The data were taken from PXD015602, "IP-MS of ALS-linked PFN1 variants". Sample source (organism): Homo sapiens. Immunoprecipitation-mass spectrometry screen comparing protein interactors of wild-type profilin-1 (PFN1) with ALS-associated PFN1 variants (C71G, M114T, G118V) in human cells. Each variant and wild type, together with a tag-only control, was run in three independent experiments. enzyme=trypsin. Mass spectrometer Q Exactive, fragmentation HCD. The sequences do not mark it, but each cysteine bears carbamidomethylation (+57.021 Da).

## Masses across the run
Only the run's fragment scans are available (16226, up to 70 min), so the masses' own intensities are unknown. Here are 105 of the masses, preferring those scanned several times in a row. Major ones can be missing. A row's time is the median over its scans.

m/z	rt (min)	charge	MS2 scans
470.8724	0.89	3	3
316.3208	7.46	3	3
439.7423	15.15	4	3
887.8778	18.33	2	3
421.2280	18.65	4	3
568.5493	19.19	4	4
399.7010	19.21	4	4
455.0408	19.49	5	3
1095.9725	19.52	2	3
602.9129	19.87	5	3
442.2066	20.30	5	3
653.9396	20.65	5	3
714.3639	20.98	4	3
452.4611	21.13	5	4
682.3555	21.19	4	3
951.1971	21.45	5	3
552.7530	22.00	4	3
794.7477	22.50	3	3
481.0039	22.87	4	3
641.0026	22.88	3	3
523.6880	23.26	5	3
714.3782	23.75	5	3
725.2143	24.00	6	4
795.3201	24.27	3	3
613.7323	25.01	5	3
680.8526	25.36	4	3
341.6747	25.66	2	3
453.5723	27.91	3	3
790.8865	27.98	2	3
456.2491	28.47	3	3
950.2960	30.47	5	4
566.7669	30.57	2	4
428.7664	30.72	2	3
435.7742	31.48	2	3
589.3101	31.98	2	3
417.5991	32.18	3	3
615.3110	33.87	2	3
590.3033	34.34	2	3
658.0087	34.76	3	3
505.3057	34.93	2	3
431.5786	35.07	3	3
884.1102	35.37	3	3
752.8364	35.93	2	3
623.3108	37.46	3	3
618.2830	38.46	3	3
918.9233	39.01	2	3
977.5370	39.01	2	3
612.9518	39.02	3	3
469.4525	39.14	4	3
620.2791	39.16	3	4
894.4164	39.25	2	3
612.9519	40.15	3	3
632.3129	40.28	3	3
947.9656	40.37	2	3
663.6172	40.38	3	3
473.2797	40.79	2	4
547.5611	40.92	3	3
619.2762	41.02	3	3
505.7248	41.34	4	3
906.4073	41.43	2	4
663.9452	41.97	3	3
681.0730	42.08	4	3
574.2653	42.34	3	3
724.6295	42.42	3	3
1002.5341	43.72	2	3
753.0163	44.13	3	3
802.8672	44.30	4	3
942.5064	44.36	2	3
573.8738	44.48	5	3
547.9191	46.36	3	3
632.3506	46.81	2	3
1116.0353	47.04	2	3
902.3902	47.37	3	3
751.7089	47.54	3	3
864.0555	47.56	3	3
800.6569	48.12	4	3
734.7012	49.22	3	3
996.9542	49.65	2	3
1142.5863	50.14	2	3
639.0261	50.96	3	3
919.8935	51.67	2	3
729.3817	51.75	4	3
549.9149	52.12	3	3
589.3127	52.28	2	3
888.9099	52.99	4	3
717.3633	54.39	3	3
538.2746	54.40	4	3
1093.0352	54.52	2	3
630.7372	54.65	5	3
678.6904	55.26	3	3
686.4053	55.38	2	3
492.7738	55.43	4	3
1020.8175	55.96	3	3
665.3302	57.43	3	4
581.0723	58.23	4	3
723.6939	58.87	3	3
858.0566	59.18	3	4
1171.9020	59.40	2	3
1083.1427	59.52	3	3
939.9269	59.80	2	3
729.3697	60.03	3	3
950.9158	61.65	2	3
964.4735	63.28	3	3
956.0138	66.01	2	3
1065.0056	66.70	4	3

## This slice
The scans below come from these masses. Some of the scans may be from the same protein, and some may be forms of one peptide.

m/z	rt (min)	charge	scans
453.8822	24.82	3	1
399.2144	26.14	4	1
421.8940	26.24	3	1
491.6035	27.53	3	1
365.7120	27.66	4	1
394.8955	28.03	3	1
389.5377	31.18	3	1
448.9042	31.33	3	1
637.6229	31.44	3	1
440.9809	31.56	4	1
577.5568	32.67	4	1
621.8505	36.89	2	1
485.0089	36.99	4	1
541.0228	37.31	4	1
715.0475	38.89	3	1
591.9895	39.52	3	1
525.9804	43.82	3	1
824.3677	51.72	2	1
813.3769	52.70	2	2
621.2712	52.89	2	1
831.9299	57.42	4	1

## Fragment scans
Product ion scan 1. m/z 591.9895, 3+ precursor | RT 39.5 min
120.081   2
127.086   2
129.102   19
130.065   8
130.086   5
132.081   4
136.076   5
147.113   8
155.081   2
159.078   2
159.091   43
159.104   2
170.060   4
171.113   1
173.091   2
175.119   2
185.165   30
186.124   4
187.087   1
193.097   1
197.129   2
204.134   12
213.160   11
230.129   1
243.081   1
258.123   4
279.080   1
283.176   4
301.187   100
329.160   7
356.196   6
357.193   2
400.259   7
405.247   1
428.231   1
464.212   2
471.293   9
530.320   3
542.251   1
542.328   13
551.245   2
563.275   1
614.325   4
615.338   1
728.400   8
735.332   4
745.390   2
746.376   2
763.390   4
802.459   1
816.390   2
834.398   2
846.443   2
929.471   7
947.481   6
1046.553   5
Candidate sequences:
- IVGYKDSPSVWAAVPGK, probability 99%
Protein: Profilin-1 (PFN1, P07737)
Fragment matches:
m/z 301.19: y3
m/z 159.09: W immonium
m/z 185.17: a2
m/z 129.10: y1-H2O
m/z 542.33: y6
m/z 204.13: y2
m/z 213.16: b2
m/z 471.29: y5
m/z 147.11: y1
m/z 728.40: y7
m/z 329.16: internal-WAA
m/z 400.26: y4
m/z 929.47: b9-H2O
m/z 356.20: y7-NH3^2
m/z 947.48: b9
m/z 136.08: Y immonium
m/z 1046.55: b10
m/z 130.09: y1-NH3
m/z 763.39: b7
m/z 258.12: internal-WA
m/z 186.12: y2-H2O
m/z 283.18: y3-H2O
m/z 746.38: b7-NH3
m/z 197.13: internal-VP
m/z 745.39: b7-H2O
m/z 155.08: internal-PG
m/z 464.21: internal-GYKD
m/z 357.19: internal-VWA
m/z 127.09: internal-PG-CO
m/z 230.13: internal-WA-CO
m/z 428.23: internal-VWAA
m/z 171.11: internal-AV

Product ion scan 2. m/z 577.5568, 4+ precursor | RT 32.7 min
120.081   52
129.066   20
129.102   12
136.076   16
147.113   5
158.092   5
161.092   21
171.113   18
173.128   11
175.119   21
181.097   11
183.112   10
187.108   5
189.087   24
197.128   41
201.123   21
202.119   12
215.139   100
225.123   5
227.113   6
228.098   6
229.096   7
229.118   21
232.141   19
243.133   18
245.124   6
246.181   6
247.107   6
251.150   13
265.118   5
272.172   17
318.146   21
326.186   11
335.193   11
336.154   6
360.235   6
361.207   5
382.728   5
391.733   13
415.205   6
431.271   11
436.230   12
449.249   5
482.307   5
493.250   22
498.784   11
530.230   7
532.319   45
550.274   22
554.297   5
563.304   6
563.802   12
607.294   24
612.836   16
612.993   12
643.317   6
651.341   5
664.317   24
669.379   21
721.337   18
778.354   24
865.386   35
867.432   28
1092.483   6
Candidate sequences:
- EILDSRGNPTVEVDLHTAKGR, probability 99%
Protein: Beta-enolase (ENO3, P13929)
Fragment matches:
m/z 215.14: a2
m/z 532.32: y5
m/z 867.43: b8-H2O
m/z 175.12: y1
m/z 669.38: y6
m/z 232.14: y2
m/z 243.13: b2
m/z 612.84: y11^2
m/z 391.73: y7^2
m/z 612.99: y17^3
m/z 335.19: y6^2
m/z 326.19: y6-H2O^2
m/z 431.27: y4
m/z 498.78: y9^2
m/z 563.30: y10^2
m/z 360.24: y3
m/z 415.21: internal-SRGN
m/z 651.34: y18^3
m/z 225.12: b2-H2O
m/z 449.25: y8^2
m/z 382.73: y7-H2O^2
m/z 554.30: y10-H2O^2
m/z 158.09: y1-NH3

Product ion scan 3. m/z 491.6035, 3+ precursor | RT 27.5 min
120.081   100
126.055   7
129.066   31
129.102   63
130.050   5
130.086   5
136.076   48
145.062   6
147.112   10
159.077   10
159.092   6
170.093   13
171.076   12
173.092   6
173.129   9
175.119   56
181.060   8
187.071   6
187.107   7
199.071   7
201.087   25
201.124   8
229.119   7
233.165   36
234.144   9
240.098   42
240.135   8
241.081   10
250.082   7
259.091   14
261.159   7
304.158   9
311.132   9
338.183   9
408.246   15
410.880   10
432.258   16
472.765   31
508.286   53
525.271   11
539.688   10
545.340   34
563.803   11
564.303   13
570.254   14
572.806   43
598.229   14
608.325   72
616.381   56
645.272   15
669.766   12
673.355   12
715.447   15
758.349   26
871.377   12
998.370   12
Candidate sequences:
- KEEEELVALKER, probability 99%
Protein: Troponin T, fast skeletal muscle (TNNT3, P45378) (or a close relative)
Fragment matches:
m/z 608.33: y10^2
m/z 616.38: y5
m/z 175.12: y1
m/z 545.34: y4
m/z 758.35: b6
m/z 432.26: y3
m/z 715.45: y6
m/z 645.27: b5
m/z 304.16: y2
m/z 240.14: b2-H2O

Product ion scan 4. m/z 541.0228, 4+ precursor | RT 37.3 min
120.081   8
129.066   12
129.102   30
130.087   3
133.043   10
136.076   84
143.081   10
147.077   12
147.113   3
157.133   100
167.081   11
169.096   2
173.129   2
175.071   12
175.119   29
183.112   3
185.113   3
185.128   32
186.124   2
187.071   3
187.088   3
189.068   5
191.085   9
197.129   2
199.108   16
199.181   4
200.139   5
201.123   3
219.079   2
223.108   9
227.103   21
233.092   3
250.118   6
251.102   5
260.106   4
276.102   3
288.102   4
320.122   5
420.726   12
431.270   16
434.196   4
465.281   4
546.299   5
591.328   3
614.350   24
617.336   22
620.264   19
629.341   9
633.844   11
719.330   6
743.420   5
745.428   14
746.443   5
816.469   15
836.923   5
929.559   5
Candidate sequences:
- ALSSMGANYSSYLAKADQKR, probability 90%
Protein: Troponin T, fast skeletal muscle (TNNT3, P45378)
Fragment matches:
m/z 157.13: a2
m/z 136.08: Y immonium
m/z 185.13: b2
m/z 175.12: y1
m/z 617.34: y5
m/z 431.27: y3
m/z 816.47: y7
m/z 745.43: y6
m/z 175.07: internal-SS
m/z 129.07: internal-GA
m/z 147.08: internal-SS-CO
m/z 633.84: y11^2
m/z 191.09: internal-SM-CO
m/z 223.11: internal-YS-CO
m/z 189.07: internal-MG
m/z 251.10: internal-YS
m/z 929.56: y8
m/z 546.30: y4
m/z 200.14: internal-AK
m/z 465.28: y8^2
m/z 260.11: internal-MGA
m/z 187.07: internal-AD
m/z 276.10: internal-SMG
m/z 233.09: internal-YS-H2O
m/z 201.12: internal-LS
m/z 183.11: internal-LS-H2O
m/z 173.13: internal-LS-CO
m/z 219.08: internal-SM

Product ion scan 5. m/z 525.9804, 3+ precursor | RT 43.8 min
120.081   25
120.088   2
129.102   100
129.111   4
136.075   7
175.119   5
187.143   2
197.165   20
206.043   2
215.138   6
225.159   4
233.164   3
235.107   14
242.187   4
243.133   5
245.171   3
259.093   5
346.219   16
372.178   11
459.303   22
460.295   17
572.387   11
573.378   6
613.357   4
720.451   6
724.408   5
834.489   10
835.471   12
Candidate sequences:
- KIKLWTM(+15.99)PISSVR isolated at M+1, probability 40%
- KTIINESLNFKIR, probability 5%
Protein: Protein polybromo-1 (PBRM1, Q86U86), if the peptide is right
Fragment matches, taking the likeliest candidate:
m/z 175.12: y1
m/z 242.19: b2
m/z 225.16: b2-NH3

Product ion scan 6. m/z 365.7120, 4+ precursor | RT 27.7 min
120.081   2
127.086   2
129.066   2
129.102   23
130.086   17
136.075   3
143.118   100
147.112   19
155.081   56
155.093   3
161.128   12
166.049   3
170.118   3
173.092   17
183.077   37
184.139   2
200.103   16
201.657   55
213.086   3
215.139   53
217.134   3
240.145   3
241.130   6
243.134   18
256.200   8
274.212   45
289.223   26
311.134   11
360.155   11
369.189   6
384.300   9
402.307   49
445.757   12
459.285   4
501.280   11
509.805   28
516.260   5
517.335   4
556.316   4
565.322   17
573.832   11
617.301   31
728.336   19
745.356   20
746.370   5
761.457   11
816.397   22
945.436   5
Candidate sequences:
- LEAQTRPFDLK(+14.02)K, probability 85%
Protein: Myosin-7 (MYH7, P12883)
Fragment matches:
m/z 201.66: y3^2
m/z 215.14: a2
m/z 402.31: y3
m/z 509.81: y8^2
m/z 289.22: y2
m/z 129.10: y1-H2O
m/z 147.11: y1
m/z 243.13: b2
m/z 130.09: y1-NH3
m/z 565.32: y9-NH3^2
m/z 360.16: internal-PFD
m/z 761.46: y6
m/z 573.83: y9^2
m/z 516.26: internal-RPFD
m/z 517.34: y4
m/z 459.29: y7^2
m/z 120.08: F immonium

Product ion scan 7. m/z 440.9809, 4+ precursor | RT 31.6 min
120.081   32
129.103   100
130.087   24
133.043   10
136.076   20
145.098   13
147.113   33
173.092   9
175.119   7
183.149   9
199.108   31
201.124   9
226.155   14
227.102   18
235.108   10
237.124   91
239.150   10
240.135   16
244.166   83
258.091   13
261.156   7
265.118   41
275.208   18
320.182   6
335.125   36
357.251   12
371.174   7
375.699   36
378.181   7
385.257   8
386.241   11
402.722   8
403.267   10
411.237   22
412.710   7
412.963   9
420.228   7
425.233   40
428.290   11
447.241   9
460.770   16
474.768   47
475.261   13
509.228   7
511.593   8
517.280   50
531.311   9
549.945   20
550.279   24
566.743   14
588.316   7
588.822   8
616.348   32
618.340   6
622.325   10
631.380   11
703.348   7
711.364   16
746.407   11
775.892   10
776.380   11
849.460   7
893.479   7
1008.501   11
Candidate sequences:
- IPEGEKVDFDDIQKK, probability 99%
Protein: Troponin T, fast skeletal muscle (TNNT3, P45378)
Fragment matches:
m/z 129.10: y1-H2O
m/z 147.11: y1
m/z 120.08: F immonium
m/z 550.28: y14^3 13C
m/z 130.09: y1-NH3
m/z 549.95: y14^3
m/z 275.21: y2
m/z 711.36: y12^2
m/z 746.41: y6
m/z 386.24: y3-NH3
m/z 631.38: y5
m/z 1008.50: y8
m/z 403.27: y3
m/z 775.89: y13^2
m/z 447.24: y7^2
m/z 183.15: a2
m/z 412.96: y14^4 13C
m/z 385.26: y3-H2O
m/z 412.71: y14^4
m/z 893.48: y7
m/z 618.34: y10^2

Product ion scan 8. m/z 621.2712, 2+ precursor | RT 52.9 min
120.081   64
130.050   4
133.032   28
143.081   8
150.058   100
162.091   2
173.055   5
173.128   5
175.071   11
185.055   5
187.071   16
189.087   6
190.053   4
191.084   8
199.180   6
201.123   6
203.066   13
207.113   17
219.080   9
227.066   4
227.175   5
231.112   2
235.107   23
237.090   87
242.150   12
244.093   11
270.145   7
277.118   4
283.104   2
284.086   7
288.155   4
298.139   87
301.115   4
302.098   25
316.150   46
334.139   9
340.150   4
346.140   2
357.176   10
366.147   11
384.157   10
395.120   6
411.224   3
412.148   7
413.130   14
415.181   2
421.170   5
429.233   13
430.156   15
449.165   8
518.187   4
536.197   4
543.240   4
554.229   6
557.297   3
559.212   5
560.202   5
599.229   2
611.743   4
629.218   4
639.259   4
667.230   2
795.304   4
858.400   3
Candidate sequences:
- DSLLQDGEFSM, probability 99%
Protein: Profilin-1 (PFN1, P07737)
Fragment matches:
m/z 150.06: y1
m/z 237.09: y2
m/z 298.14: b3-H2O
m/z 120.08: F immonium
m/z 316.15: b3
m/z 302.10: internal-DGE
m/z 235.11: internal-FS
m/z 207.11: internal-FS-CO
m/z 187.07: internal-GE
m/z 430.16: internal-QDGE
m/z 429.23: b4
m/z 203.07: b2
m/z 242.15: internal-LQ
m/z 366.15: y3-H2O
m/z 244.09: internal-QD
m/z 175.07: a2
m/z 384.16: y3
m/z 357.18: internal-LQD
m/z 219.08: y2-H2O
m/z 334.14: internal-GEF
m/z 449.17: internal-DGEF
m/z 284.09: internal-DGE-H2O
m/z 201.12: internal-SL
m/z 199.18: internal-LL-CO
m/z 185.06: b2-H2O
m/z 227.18: internal-LL
m/z 173.06: internal-DG
m/z 421.17: internal-GEFS
m/z 173.13: internal-SL-CO
m/z 277.12: internal-EF
m/z 288.16: a3
m/z 301.12: internal-QDG
m/z 795.30: y7-H2O
m/z 411.22: b4-H2O
m/z 557.30: b5

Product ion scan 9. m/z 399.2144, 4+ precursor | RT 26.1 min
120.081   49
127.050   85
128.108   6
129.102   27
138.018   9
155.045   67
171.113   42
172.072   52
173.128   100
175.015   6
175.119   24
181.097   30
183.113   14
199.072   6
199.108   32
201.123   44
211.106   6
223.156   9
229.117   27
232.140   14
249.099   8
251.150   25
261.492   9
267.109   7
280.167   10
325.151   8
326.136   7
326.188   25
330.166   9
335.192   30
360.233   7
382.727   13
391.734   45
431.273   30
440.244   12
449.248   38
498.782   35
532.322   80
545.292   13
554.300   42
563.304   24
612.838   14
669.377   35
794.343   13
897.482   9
Against scan 2, this peptide measures about 713.37 Da lighter. The peaks in common include that scan's y5, y6, y6^2, y7^2, y8^2, y9^2, y10^2 and y11^2.
Candidate sequences:
- GNPTVEVDLHTAKGR, probability 99%
Protein: Beta-enolase (ENO3, P13929)
Fragment matches:
m/z 173.13: internal-TV-CO
m/z 532.32: y5
m/z 155.05: b2-NH3
m/z 172.07: b2
m/z 391.73: y7^2
m/z 201.12: internal-TV
m/z 171.11: internal-PT-CO
m/z 554.30: y10-H2O^2
m/z 449.25: y8^2
m/z 498.78: y9^2
m/z 669.38: y6
m/z 199.11: internal-PT
m/z 181.10: internal-PT-H2O
m/z 431.27: y4
m/z 335.19: y6^2
m/z 229.12: internal-VE
m/z 251.15: internal-LH
m/z 326.19: y6-H2O^2
m/z 175.12: y1
m/z 563.30: y10^2
m/z 232.14: y2
m/z 183.11: internal-TV-H2O
m/z 612.84: y11^2
m/z 382.73: y7-H2O^2
m/z 440.24: y8-H2O^2
m/z 223.16: internal-LH-CO
m/z 261.49: y7^3
m/z 897.48: y8
m/z 330.17: internal-TVE
m/z 360.23: y3
m/z 211.11: internal-VE-H2O

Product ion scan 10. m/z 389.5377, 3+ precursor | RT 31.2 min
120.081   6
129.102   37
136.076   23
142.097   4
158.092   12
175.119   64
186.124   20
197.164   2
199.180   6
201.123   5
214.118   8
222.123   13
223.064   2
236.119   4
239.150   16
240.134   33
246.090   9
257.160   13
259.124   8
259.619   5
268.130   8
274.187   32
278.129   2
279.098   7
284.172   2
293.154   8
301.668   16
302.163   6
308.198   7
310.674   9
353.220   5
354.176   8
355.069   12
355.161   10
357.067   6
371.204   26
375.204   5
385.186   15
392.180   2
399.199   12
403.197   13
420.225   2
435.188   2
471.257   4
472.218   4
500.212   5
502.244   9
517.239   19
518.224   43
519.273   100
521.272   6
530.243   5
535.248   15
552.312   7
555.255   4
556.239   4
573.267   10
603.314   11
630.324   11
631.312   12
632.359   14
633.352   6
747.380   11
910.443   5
Candidate sequences:
- QKYDIMNVR, probability 99%
Protein: a variant or close relative of Troponin T, fast skeletal muscle (TNNT3, P45378)
Fragment matches:
m/z 519.27: y4
m/z 175.12: y1
m/z 518.22: b4-NH3
m/z 240.13: b2-NH3
m/z 274.19: y2
m/z 371.20: y3-NH3
m/z 136.08: Y immonium
m/z 186.12: internal-NV-CO
m/z 517.24: b4-H2O
m/z 239.15: b2-H2O
m/z 535.25: b4
m/z 632.36: y5
m/z 257.16: b2
m/z 403.20: b3-NH3
m/z 631.31: b5-NH3
m/z 158.09: y1-NH3
m/z 630.32: b5-H2O
m/z 747.38: y6
m/z 246.09: internal-MN
m/z 502.24: y4-NH3
m/z 259.12: b4-H2O^2
m/z 268.13: b4^2
m/z 214.12: internal-NV
m/z 279.10: internal-YD
m/z 120.08: b2-H2O^2
m/z 910.44: y7
m/z 259.62: b4-NH3^2
m/z 420.23: b3
m/z 392.18: internal-YDI

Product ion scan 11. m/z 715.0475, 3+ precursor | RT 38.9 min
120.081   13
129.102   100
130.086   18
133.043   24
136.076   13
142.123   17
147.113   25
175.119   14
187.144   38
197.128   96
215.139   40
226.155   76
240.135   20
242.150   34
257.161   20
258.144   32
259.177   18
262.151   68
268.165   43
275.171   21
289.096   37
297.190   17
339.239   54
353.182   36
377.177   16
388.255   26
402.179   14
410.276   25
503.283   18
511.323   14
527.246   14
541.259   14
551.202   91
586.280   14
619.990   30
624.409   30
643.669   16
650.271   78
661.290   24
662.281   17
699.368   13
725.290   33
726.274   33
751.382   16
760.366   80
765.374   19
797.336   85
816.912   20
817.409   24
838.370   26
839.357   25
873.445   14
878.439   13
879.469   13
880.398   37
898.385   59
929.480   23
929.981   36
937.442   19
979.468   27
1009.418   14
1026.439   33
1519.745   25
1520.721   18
Candidate sequences:
- LTAPKIPEGEKVDFDDIQK, probability 99%
Protein: Troponin T, fast skeletal muscle (TNNT3, P45378)
Fragment matches:
m/z 129.10: y1-H2O
m/z 197.13: b2-H2O
m/z 760.37: y13^2
m/z 339.24: internal-PKI
m/z 268.17: b3-H2O
m/z 215.14: b2
m/z 187.14: a2
m/z 880.40: y7
m/z 929.98: y16^2 13C
m/z 258.14: y2-NH3
m/z 619.99: y16^3
m/z 624.41: b6
m/z 979.47: y8
m/z 388.26: y3
m/z 410.28: internal-APKI
m/z 1519.75: y13
m/z 147.11: y1
m/z 817.41: y14^2 13C
m/z 929.48: y16^2
m/z 275.17: y2
m/z 816.91: y14^2
m/z 257.16: y2-H2O
m/z 765.37: y6
m/z 130.09: y1-NH3
m/z 503.28: y4
m/z 297.19: internal-APK
m/z 643.67: y17^3
m/z 511.32: b5
m/z 541.26: internal-PEGEK
m/z 120.08: F immonium
m/z 878.44: b16^2

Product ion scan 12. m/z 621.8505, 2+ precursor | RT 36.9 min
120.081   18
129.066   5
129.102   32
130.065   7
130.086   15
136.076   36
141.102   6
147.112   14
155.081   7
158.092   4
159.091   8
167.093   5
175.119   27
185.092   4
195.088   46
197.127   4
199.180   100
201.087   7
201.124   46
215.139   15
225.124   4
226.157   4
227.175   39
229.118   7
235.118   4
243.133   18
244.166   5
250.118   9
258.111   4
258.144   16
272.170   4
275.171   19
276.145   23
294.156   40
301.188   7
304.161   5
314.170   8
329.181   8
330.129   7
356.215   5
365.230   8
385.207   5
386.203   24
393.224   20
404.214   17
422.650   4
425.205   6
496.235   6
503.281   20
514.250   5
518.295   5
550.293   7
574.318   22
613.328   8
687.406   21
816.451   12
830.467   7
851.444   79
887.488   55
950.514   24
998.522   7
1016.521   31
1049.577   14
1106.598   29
Candidate sequences:
- ILEAELAVEQK, probability 99%
Protein: Retinoic acid receptor RXR-beta (RXRB, P28702)
Fragment matches:
m/z 199.18: a2
m/z 887.49: y8
m/z 201.12: internal-VE-CO
m/z 227.18: b2
m/z 129.10: y1-H2O
m/z 1016.52: y9
m/z 386.20: y3-H2O
m/z 950.51: b9-H2O
m/z 574.32: y5
m/z 687.41: y6
m/z 503.28: y4
m/z 275.17: y2
m/z 243.13: internal-LE
m/z 404.21: y3
m/z 258.14: y2-NH3
m/z 215.14: internal-LE-CO
m/z 130.09: y1-NH3
m/z 147.11: y1
m/z 816.45: y7
m/z 314.17: internal-LEA
m/z 613.33: prec-NH3^2
m/z 998.52: y9-H2O
m/z 330.13: internal-EAE
m/z 201.09: internal-EA
m/z 229.12: internal-VE
m/z 385.21: internal-AELA
m/z 356.22: b3
m/z 258.11: internal-EQ
m/z 225.12: internal-LE-H2O

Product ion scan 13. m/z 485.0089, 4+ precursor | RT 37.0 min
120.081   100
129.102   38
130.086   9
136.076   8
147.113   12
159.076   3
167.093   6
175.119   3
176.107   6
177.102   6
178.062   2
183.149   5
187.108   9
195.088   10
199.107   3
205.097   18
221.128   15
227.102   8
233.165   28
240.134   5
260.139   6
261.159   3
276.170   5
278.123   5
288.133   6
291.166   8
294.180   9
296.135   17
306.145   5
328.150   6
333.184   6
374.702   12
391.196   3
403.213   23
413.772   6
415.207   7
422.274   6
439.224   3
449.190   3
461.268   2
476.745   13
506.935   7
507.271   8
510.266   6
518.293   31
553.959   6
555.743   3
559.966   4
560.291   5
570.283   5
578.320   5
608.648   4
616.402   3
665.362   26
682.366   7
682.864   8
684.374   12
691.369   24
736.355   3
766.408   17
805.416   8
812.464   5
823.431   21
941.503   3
Candidate sequences:
- LFTGHPETLEKFDKFK, probability 99%
Protein: Myoglobin (MB, P68082, Equus caballus), a common contaminant
Fragment matches:
m/z 120.08: F immonium
m/z 129.10: y1-H2O
m/z 518.29: internal-LEKF
m/z 233.17: a2
m/z 691.37: y11^2
m/z 296.14: internal-TGH
m/z 147.11: y1
m/z 684.37: y5
m/z 130.09: y1-NH3
m/z 294.18: y2
m/z 682.86: y11-H2O^2 13C
m/z 507.27: y12^3 13C
m/z 682.37: y11-H2O^2
m/z 506.94: y12^3
m/z 288.13: internal-FTG-H2O
m/z 328.15: internal-PET
m/z 422.27: y3
m/z 812.46: y6
m/z 306.15: internal-FTG
m/z 578.32: y9^2
m/z 278.12: internal-TGH-H2O
m/z 276.17: y2-H2O
m/z 608.65: y15^3
m/z 941.50: y7
m/z 261.16: b2
m/z 391.20: internal-KFD

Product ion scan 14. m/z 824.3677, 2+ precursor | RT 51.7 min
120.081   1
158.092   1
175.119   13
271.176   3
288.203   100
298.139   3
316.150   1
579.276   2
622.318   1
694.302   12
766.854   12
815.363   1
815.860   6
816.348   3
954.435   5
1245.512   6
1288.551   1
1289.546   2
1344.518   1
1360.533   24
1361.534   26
Candidate sequences:
- DSLLQDGEFSMDLR plus a sodium ion in place of a proton (+21.982 Da), site not determined, probability 40%
Protein: Profilin-1 (PFN1, P07737), if the peptide is right
Fragment matches:
m/z 288.20: y2
m/z 1361.53: b12 13C
m/z 1360.53: b12
m/z 175.12: y1
m/z 694.30: b6
m/z 766.85: y13^2
m/z 815.86: prec-NH3^2
m/z 1245.51: b11
m/z 954.44: y8
m/z 298.14: b3-H2O
m/z 271.18: y2-NH3
m/z 158.09: y1-NH3
m/z 120.08: F immonium
m/z 815.36: prec-H2O^2
m/z 316.15: b3

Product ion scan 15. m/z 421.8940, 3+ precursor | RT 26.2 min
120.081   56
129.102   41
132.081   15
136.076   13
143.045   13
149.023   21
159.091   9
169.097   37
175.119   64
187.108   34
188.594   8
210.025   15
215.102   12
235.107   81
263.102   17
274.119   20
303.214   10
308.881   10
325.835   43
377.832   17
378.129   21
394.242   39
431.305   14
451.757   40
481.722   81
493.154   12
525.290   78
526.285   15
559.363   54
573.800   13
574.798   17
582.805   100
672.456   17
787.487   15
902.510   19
Candidate sequences:
- VDFDDIQKKR, probability 99%
Protein: Troponin T, fast skeletal muscle (TNNT3, P45378)
Fragment matches:
m/z 582.81: y9^2
m/z 235.11: internal-DF-CO
m/z 525.29: y8^2
m/z 175.12: y1
m/z 120.08: F immonium
m/z 559.36: y4
m/z 451.76: y7^2
m/z 394.24: y6^2
m/z 187.11: a2
m/z 378.13: internal-DFD
m/z 902.51: y7
m/z 672.46: y5
m/z 263.10: internal-DF
m/z 787.49: y6
m/z 431.31: y3
m/z 573.80: y9-H2O^2
m/z 493.15: internal-DFDD
m/z 215.10: b2
m/z 303.21: y2

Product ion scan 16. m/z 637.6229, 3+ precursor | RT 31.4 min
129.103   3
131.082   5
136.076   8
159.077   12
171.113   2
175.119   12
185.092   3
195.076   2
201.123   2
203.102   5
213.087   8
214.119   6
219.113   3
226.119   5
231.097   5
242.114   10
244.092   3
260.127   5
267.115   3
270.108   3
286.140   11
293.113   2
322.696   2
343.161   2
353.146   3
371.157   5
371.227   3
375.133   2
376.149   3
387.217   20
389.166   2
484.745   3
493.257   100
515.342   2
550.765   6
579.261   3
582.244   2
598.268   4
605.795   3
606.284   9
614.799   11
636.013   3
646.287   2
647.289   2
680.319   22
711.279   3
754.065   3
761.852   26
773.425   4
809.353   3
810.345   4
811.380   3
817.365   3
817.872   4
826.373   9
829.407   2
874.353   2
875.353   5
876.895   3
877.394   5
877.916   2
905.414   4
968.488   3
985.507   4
Candidate sequences:
- TGTEFM(+15.99)QDPDEEALRR, probability 99%
Protein: LIM domain-binding protein 3 (LDB3, O75112)
Fragment matches:
m/z 493.26: y8^2
m/z 761.85: y12^2
m/z 387.22: y6^2
m/z 175.12: y1
m/z 159.08: b2
m/z 614.80: y10^2
m/z 242.11: b3-H2O
m/z 606.28: y10-NH3^2
m/z 826.37: y13^2
m/z 213.09: internal-DP
m/z 550.77: y9^2
m/z 260.13: b3
m/z 877.39: y14^2 13C
m/z 231.10: internal-TE
m/z 371.16: b4-H2O
m/z 203.10: internal-TE-CO
m/z 131.08: a2
m/z 985.51: y8
m/z 817.87: y13-H2O^2 13C
m/z 773.43: y6
m/z 905.41: y15^2
m/z 817.37: y13-H2O^2
m/z 876.90: y14^2
m/z 605.80: y10-H2O^2
m/z 244.09: internal-QD
m/z 185.09: internal-DP-CO
m/z 484.75: y8-NH3^2
m/z 968.49: y8-NH3
m/z 322.70: y5^2
m/z 515.34: y4
m/z 389.17: b4

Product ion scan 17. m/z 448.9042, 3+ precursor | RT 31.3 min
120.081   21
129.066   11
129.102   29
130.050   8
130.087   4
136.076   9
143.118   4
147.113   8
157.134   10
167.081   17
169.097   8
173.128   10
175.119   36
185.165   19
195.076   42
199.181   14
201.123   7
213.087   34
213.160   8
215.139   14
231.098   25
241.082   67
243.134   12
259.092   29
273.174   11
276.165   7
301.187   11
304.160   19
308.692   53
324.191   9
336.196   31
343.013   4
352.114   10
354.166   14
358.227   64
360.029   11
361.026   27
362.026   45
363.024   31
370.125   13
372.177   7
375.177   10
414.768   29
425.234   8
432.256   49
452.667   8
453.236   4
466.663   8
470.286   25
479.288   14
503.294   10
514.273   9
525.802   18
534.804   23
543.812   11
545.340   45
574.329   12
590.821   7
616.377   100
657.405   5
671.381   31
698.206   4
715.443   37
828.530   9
Against scan 3, this peptide measures about 128.10 Da lighter. Shared peaks include that scan's y1, y2, y3, y4, y5 and y6.
Candidate sequences:
- EEEELVALKER, probability 99%
Protein: Troponin T, fast skeletal muscle (TNNT3, P45378) (or a close relative)
Fragment matches:
m/z 616.38: y5
m/z 241.08: b2-H2O
m/z 358.23: y6^2
m/z 308.69: y5^2
m/z 432.26: y3
m/z 545.34: y4
m/z 715.44: y6
m/z 175.12: y1
m/z 414.77: y7^2
m/z 259.09: b2
m/z 470.29: y8-H2O^2
m/z 231.10: a2
m/z 534.80: y9-H2O^2
m/z 185.17: internal-LV-CO
m/z 304.16: y2
m/z 215.14: internal-EL-CO
m/z 354.17: internal-EEL-H2O
m/z 479.29: y8^2
m/z 370.13: b3-H2O
m/z 243.13: internal-EL
m/z 273.17: y4^2
m/z 543.81: y9^2
m/z 828.53: y7
m/z 213.16: internal-LV
m/z 372.18: internal-EEL

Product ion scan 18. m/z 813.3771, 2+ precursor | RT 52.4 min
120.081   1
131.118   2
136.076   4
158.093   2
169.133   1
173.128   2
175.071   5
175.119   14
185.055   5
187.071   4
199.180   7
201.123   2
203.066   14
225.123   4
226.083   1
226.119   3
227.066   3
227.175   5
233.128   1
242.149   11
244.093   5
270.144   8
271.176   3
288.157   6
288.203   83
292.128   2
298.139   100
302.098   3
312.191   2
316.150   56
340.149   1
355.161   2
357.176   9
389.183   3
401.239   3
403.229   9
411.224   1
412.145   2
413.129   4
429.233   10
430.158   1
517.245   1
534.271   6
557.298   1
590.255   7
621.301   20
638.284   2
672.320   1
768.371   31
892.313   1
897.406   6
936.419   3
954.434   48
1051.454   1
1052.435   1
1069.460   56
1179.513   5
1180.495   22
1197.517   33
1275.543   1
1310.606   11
Against scan 8, this peptide measures about 384.21 Da heavier. Shared peaks include scan 8's b2, b3 and b4. Shifted by that mass: that scan's y1 to 534.27 (y4 here), y2 to 621.30 (y5 here), y3 to 768.37 (y6 here).
Candidate sequences:
- DSLLQDGEFSMDLR, probability 99%
Protein: Profilin-1 (PFN1, P07737)
Fragment matches:
m/z 298.14: b3-H2O
m/z 288.20: y2
m/z 1069.46: y9
m/z 316.15: b3
m/z 954.43: y8
m/z 1197.52: y10
m/z 768.37: y6
m/z 1180.50: y10-NH3
m/z 621.30: y5
m/z 175.12: y1
m/z 203.07: b2
m/z 242.15: internal-LQ
m/z 1310.61: y11
m/z 429.23: b4
m/z 403.23: y3
m/z 357.18: internal-LQD
m/z 199.18: internal-LL-CO
m/z 590.26: y10-H2O^2
m/z 534.27: y4
m/z 288.16: a3
m/z 897.41: y7
m/z 1179.51: y10-H2O
m/z 244.09: internal-QD
m/z 227.18: internal-LL
m/z 175.07: a2
m/z 185.06: b2-H2O
m/z 187.07: internal-GE
m/z 271.18: y2-NH3
m/z 302.10: internal-DGE
m/z 401.24: a4
m/z 936.42: y8-H2O
m/z 201.12: internal-SL
m/z 173.13: internal-SL-CO
m/z 158.09: y1-NH3
m/z 430.16: internal-QDGE
m/z 120.08: F immonium
m/z 411.22: b4-H2O
m/z 672.32: b6
m/z 517.25: y4-NH3
m/z 1051.45: y9-H2O
m/z 1052.44: y9-NH3

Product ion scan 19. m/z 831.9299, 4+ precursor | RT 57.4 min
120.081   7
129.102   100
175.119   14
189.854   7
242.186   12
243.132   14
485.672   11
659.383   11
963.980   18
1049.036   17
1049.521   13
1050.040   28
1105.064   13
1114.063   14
Candidate sequences:
- KLNTTTM(+15.99)SNATANSSIRPIFGGTVYHSPVSR isolated at M+1, probability 50%
Protein: Protein regulator of cytokinesis 1 (PRC1, O43663), if the peptide is right
Fragment matches:
m/z 175.12: y1
m/z 242.19: b2
m/z 659.38: b6
m/z 120.08: F immonium

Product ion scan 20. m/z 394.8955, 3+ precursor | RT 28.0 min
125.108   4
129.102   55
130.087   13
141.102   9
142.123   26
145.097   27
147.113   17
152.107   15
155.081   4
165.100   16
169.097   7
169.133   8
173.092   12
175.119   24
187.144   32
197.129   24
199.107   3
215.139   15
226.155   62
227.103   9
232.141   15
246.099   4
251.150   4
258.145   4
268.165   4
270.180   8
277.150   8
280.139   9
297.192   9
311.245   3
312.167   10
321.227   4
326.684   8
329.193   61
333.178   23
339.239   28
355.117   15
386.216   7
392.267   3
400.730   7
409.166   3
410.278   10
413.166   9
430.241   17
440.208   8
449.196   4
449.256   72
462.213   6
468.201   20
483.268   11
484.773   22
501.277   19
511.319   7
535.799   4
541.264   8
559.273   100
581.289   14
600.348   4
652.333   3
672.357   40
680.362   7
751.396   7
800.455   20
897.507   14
Relative to scan 11, this peptide measures about 960.46 Da lighter. Shared peaks include that scan's b2, b5 and y1. Shifted by that mass, divided by the ion's charge: that scan's y13^2 to 280.14 (y5^2 here), y16^2 to 449.26 (y8^2 here).
Candidate sequences:
- LTAPKIPEGEK, probability 99%
Protein: Troponin T, fast skeletal muscle (TNNT3, P45378)
Fragment matches:
m/z 559.27: y5
m/z 449.26: y8^2
m/z 226.16: internal-PK
m/z 129.10: y1-H2O
m/z 672.36: y6
m/z 187.14: a2
m/z 339.24: internal-PKI
m/z 145.10: internal-TA-CO
m/z 197.13: b2-H2O
m/z 333.18: y3
m/z 484.77: y9^2
m/z 800.46: y7
m/z 147.11: y1
m/z 215.14: b2
m/z 897.51: y8
m/z 130.09: y1-NH3
m/z 173.09: internal-TA
m/z 410.28: internal-APKI
m/z 141.10: internal-AP-CO
m/z 413.17: internal-PEGE
m/z 280.14: y5^2
m/z 297.19: internal-APK
m/z 227.10: internal-PE
m/z 541.26: y5-H2O
m/z 400.73: y7^2
m/z 169.10: internal-AP
m/z 511.32: b5
m/z 462.21: y4
m/z 155.08: internal-TA-H2O
m/z 268.17: b3-H2O
m/z 258.15: y2-H2O
m/z 199.11: internal-PE-CO

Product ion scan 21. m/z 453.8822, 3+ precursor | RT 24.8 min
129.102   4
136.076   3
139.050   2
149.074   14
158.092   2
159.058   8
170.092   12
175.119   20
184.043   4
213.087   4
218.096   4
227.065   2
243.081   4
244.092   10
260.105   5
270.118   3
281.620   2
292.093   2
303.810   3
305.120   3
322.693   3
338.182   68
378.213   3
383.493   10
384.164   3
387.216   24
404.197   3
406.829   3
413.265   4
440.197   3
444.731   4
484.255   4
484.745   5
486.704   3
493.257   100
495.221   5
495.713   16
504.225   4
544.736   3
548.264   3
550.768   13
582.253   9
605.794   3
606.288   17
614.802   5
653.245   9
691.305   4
Compared with scan 16, the neutral mass is about 551.22 Da lighter. Shared peaks include scan 16's y1, y5^2, y6^2, y8^2, y9^2 and y10^2.
Candidate sequences:
- MQDPDEEALRR, probability 99%
Protein: LIM domain-binding protein 3 (LDB3, O75112)
Fragment matches:
m/z 493.26: y8^2
m/z 387.22: y6^2
m/z 175.12: y1
m/z 606.29: y10-NH3^2
m/z 550.77: y9^2
m/z 244.09: internal-QD
m/z 614.80: y10^2
m/z 260.11: b2
m/z 484.75: y8-NH3^2
m/z 444.73: y7^2
m/z 243.08: b2-NH3
m/z 213.09: internal-DP
m/z 484.26: y8-H2O^2
m/z 605.79: y10-H2O^2
m/z 322.69: y5^2
m/z 378.21: y6-H2O^2
m/z 158.09: y1-NH3

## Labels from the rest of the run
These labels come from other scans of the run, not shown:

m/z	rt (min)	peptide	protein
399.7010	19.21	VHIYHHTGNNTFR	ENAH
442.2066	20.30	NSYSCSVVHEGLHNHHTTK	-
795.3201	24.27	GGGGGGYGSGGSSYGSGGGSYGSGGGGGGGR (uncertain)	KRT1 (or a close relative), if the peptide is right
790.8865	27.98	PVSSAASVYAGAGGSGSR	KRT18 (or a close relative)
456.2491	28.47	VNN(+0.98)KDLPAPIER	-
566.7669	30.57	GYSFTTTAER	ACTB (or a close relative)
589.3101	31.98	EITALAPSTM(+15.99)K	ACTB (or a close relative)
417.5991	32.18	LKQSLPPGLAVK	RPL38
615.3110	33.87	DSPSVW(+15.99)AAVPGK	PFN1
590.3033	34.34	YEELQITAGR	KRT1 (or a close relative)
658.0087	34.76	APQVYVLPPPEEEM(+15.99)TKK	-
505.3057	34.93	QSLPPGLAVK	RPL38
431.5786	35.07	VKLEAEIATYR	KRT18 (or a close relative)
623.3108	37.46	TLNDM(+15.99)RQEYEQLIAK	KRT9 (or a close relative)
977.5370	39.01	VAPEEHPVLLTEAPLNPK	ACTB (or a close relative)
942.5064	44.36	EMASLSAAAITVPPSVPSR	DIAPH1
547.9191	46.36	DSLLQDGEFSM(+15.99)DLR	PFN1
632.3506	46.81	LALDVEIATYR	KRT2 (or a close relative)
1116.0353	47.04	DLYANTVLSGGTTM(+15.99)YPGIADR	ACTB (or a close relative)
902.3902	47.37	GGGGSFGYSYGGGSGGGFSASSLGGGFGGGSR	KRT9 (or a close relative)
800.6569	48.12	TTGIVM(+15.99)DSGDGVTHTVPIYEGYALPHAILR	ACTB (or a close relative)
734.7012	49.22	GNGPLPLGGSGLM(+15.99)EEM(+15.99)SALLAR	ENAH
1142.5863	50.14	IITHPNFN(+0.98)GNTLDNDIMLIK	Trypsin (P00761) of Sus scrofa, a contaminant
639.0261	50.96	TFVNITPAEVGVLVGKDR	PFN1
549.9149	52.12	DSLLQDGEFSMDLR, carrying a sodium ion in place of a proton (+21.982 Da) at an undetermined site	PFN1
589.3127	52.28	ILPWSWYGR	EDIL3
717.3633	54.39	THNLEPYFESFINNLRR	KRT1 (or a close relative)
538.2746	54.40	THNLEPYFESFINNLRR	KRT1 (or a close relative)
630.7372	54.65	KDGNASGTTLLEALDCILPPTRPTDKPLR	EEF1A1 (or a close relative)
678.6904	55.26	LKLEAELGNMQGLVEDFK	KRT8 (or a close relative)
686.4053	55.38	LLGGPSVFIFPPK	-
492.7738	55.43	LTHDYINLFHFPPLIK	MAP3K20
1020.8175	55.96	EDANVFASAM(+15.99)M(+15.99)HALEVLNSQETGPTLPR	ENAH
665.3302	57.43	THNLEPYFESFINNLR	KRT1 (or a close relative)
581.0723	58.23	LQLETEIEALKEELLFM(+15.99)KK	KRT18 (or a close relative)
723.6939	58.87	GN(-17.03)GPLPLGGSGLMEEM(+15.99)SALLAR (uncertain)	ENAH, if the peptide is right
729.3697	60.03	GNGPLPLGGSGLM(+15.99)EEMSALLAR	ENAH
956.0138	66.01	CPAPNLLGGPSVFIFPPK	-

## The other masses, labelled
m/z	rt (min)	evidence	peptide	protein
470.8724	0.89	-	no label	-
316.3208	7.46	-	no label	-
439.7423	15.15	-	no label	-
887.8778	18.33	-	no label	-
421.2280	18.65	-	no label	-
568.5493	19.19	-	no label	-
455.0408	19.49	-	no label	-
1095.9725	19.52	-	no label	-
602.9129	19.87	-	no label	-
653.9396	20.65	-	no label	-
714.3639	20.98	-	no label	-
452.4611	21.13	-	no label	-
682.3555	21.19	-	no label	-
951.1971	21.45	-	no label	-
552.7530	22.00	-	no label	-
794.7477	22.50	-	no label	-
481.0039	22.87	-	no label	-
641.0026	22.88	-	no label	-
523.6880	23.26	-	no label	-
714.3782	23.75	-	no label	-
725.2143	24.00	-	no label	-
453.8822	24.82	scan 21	MQDPDEEALRR	LDB3
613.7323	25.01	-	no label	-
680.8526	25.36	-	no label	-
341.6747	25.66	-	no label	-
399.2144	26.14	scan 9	GNPTVEVDLHTAKGR	ENO3
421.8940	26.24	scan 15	VDFDDIQKKR	TNNT3
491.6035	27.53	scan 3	KEEEELVALKER	TNNT3 (or a close relative)
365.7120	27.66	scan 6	LEAQTRPFDLK(+14.02)K	MYH7
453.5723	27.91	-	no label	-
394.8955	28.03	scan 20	LTAPKIPEGEK	TNNT3
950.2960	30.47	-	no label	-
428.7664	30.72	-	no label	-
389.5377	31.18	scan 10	QKYDIMNVR	a variant or close relative of TNNT3
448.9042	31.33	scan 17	EEEELVALKER	TNNT3 (or a close relative)
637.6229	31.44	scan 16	TGTEFM(+15.99)QDPDEEALRR	LDB3
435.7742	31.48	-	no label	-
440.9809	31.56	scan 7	IPEGEKVDFDDIQKK	TNNT3
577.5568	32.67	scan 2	EILDSRGNPTVEVDLHTAKGR	ENO3
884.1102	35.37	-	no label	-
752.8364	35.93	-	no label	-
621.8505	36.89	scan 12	ILEAELAVEQK	RXRB
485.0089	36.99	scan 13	LFTGHPETLEKFDKFK	MB of Equus caballus, a contaminant
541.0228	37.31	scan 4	ALSSMGANYSSYLAKADQKR	TNNT3
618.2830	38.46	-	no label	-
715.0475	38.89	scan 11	LTAPKIPEGEKVDFDDIQK	TNNT3
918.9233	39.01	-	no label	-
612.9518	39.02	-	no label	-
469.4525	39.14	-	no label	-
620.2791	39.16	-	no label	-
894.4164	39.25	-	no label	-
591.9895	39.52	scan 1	IVGYKDSPSVWAAVPGK	PFN1
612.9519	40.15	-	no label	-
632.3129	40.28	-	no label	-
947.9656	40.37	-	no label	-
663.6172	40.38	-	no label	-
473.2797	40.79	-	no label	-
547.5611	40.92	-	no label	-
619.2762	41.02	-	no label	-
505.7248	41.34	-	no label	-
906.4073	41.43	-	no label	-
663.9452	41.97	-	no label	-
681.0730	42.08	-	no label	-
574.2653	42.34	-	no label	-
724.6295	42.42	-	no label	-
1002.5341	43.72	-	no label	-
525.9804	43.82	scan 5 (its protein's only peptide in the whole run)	KIKLWTM(+15.99)PISSVR isolated at M+1 (only a guess)	PBRM1, if the peptide is right (rests on one peptide)
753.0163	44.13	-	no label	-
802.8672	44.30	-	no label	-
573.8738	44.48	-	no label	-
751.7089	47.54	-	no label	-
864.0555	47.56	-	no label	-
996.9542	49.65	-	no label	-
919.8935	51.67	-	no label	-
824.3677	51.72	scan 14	DSLLQDGEFSMDLR with a sodium ion in place of a proton (+21.982 Da); the site is not settled (only a guess)	PFN1, if the peptide is right
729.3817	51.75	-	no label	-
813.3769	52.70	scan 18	DSLLQDGEFSMDLR	PFN1
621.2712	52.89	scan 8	DSLLQDGEFSM	PFN1
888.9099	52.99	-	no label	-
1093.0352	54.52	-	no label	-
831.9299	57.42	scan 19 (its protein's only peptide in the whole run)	KLNTTTM(+15.99)SNATANSSIRPIFGGTVYHSPVSR isolated at M+1 (uncertain)	PRC1, if the peptide is right (rests on one peptide)
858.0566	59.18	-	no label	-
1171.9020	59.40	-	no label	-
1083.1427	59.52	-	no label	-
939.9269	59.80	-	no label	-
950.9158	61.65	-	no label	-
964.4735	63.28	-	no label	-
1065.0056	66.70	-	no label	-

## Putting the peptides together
- Scans 1, 8 and 18: 3 peptides of Profilin-1 (PFN1, P07737). These scans cover residues 22-38 and 76-89 of its 140 residues. Scan 14 may belong here too.
- Scans 2 and 9: 2 peptides of Beta-enolase (ENO3, P13929). These scans cover residues 10-30 of its 434 residues.
- Scans 3, 4, 7, 10, 11, 15, 17 and 20: 8 peptides of Troponin T, fast skeletal muscle (TNNT3, P45378) or of its close relatives.
- Scans 16 and 21: 2 peptides of LIM domain-binding protein 3 (LDB3, O75112). These scans cover residues 282-297 of its 727 residues.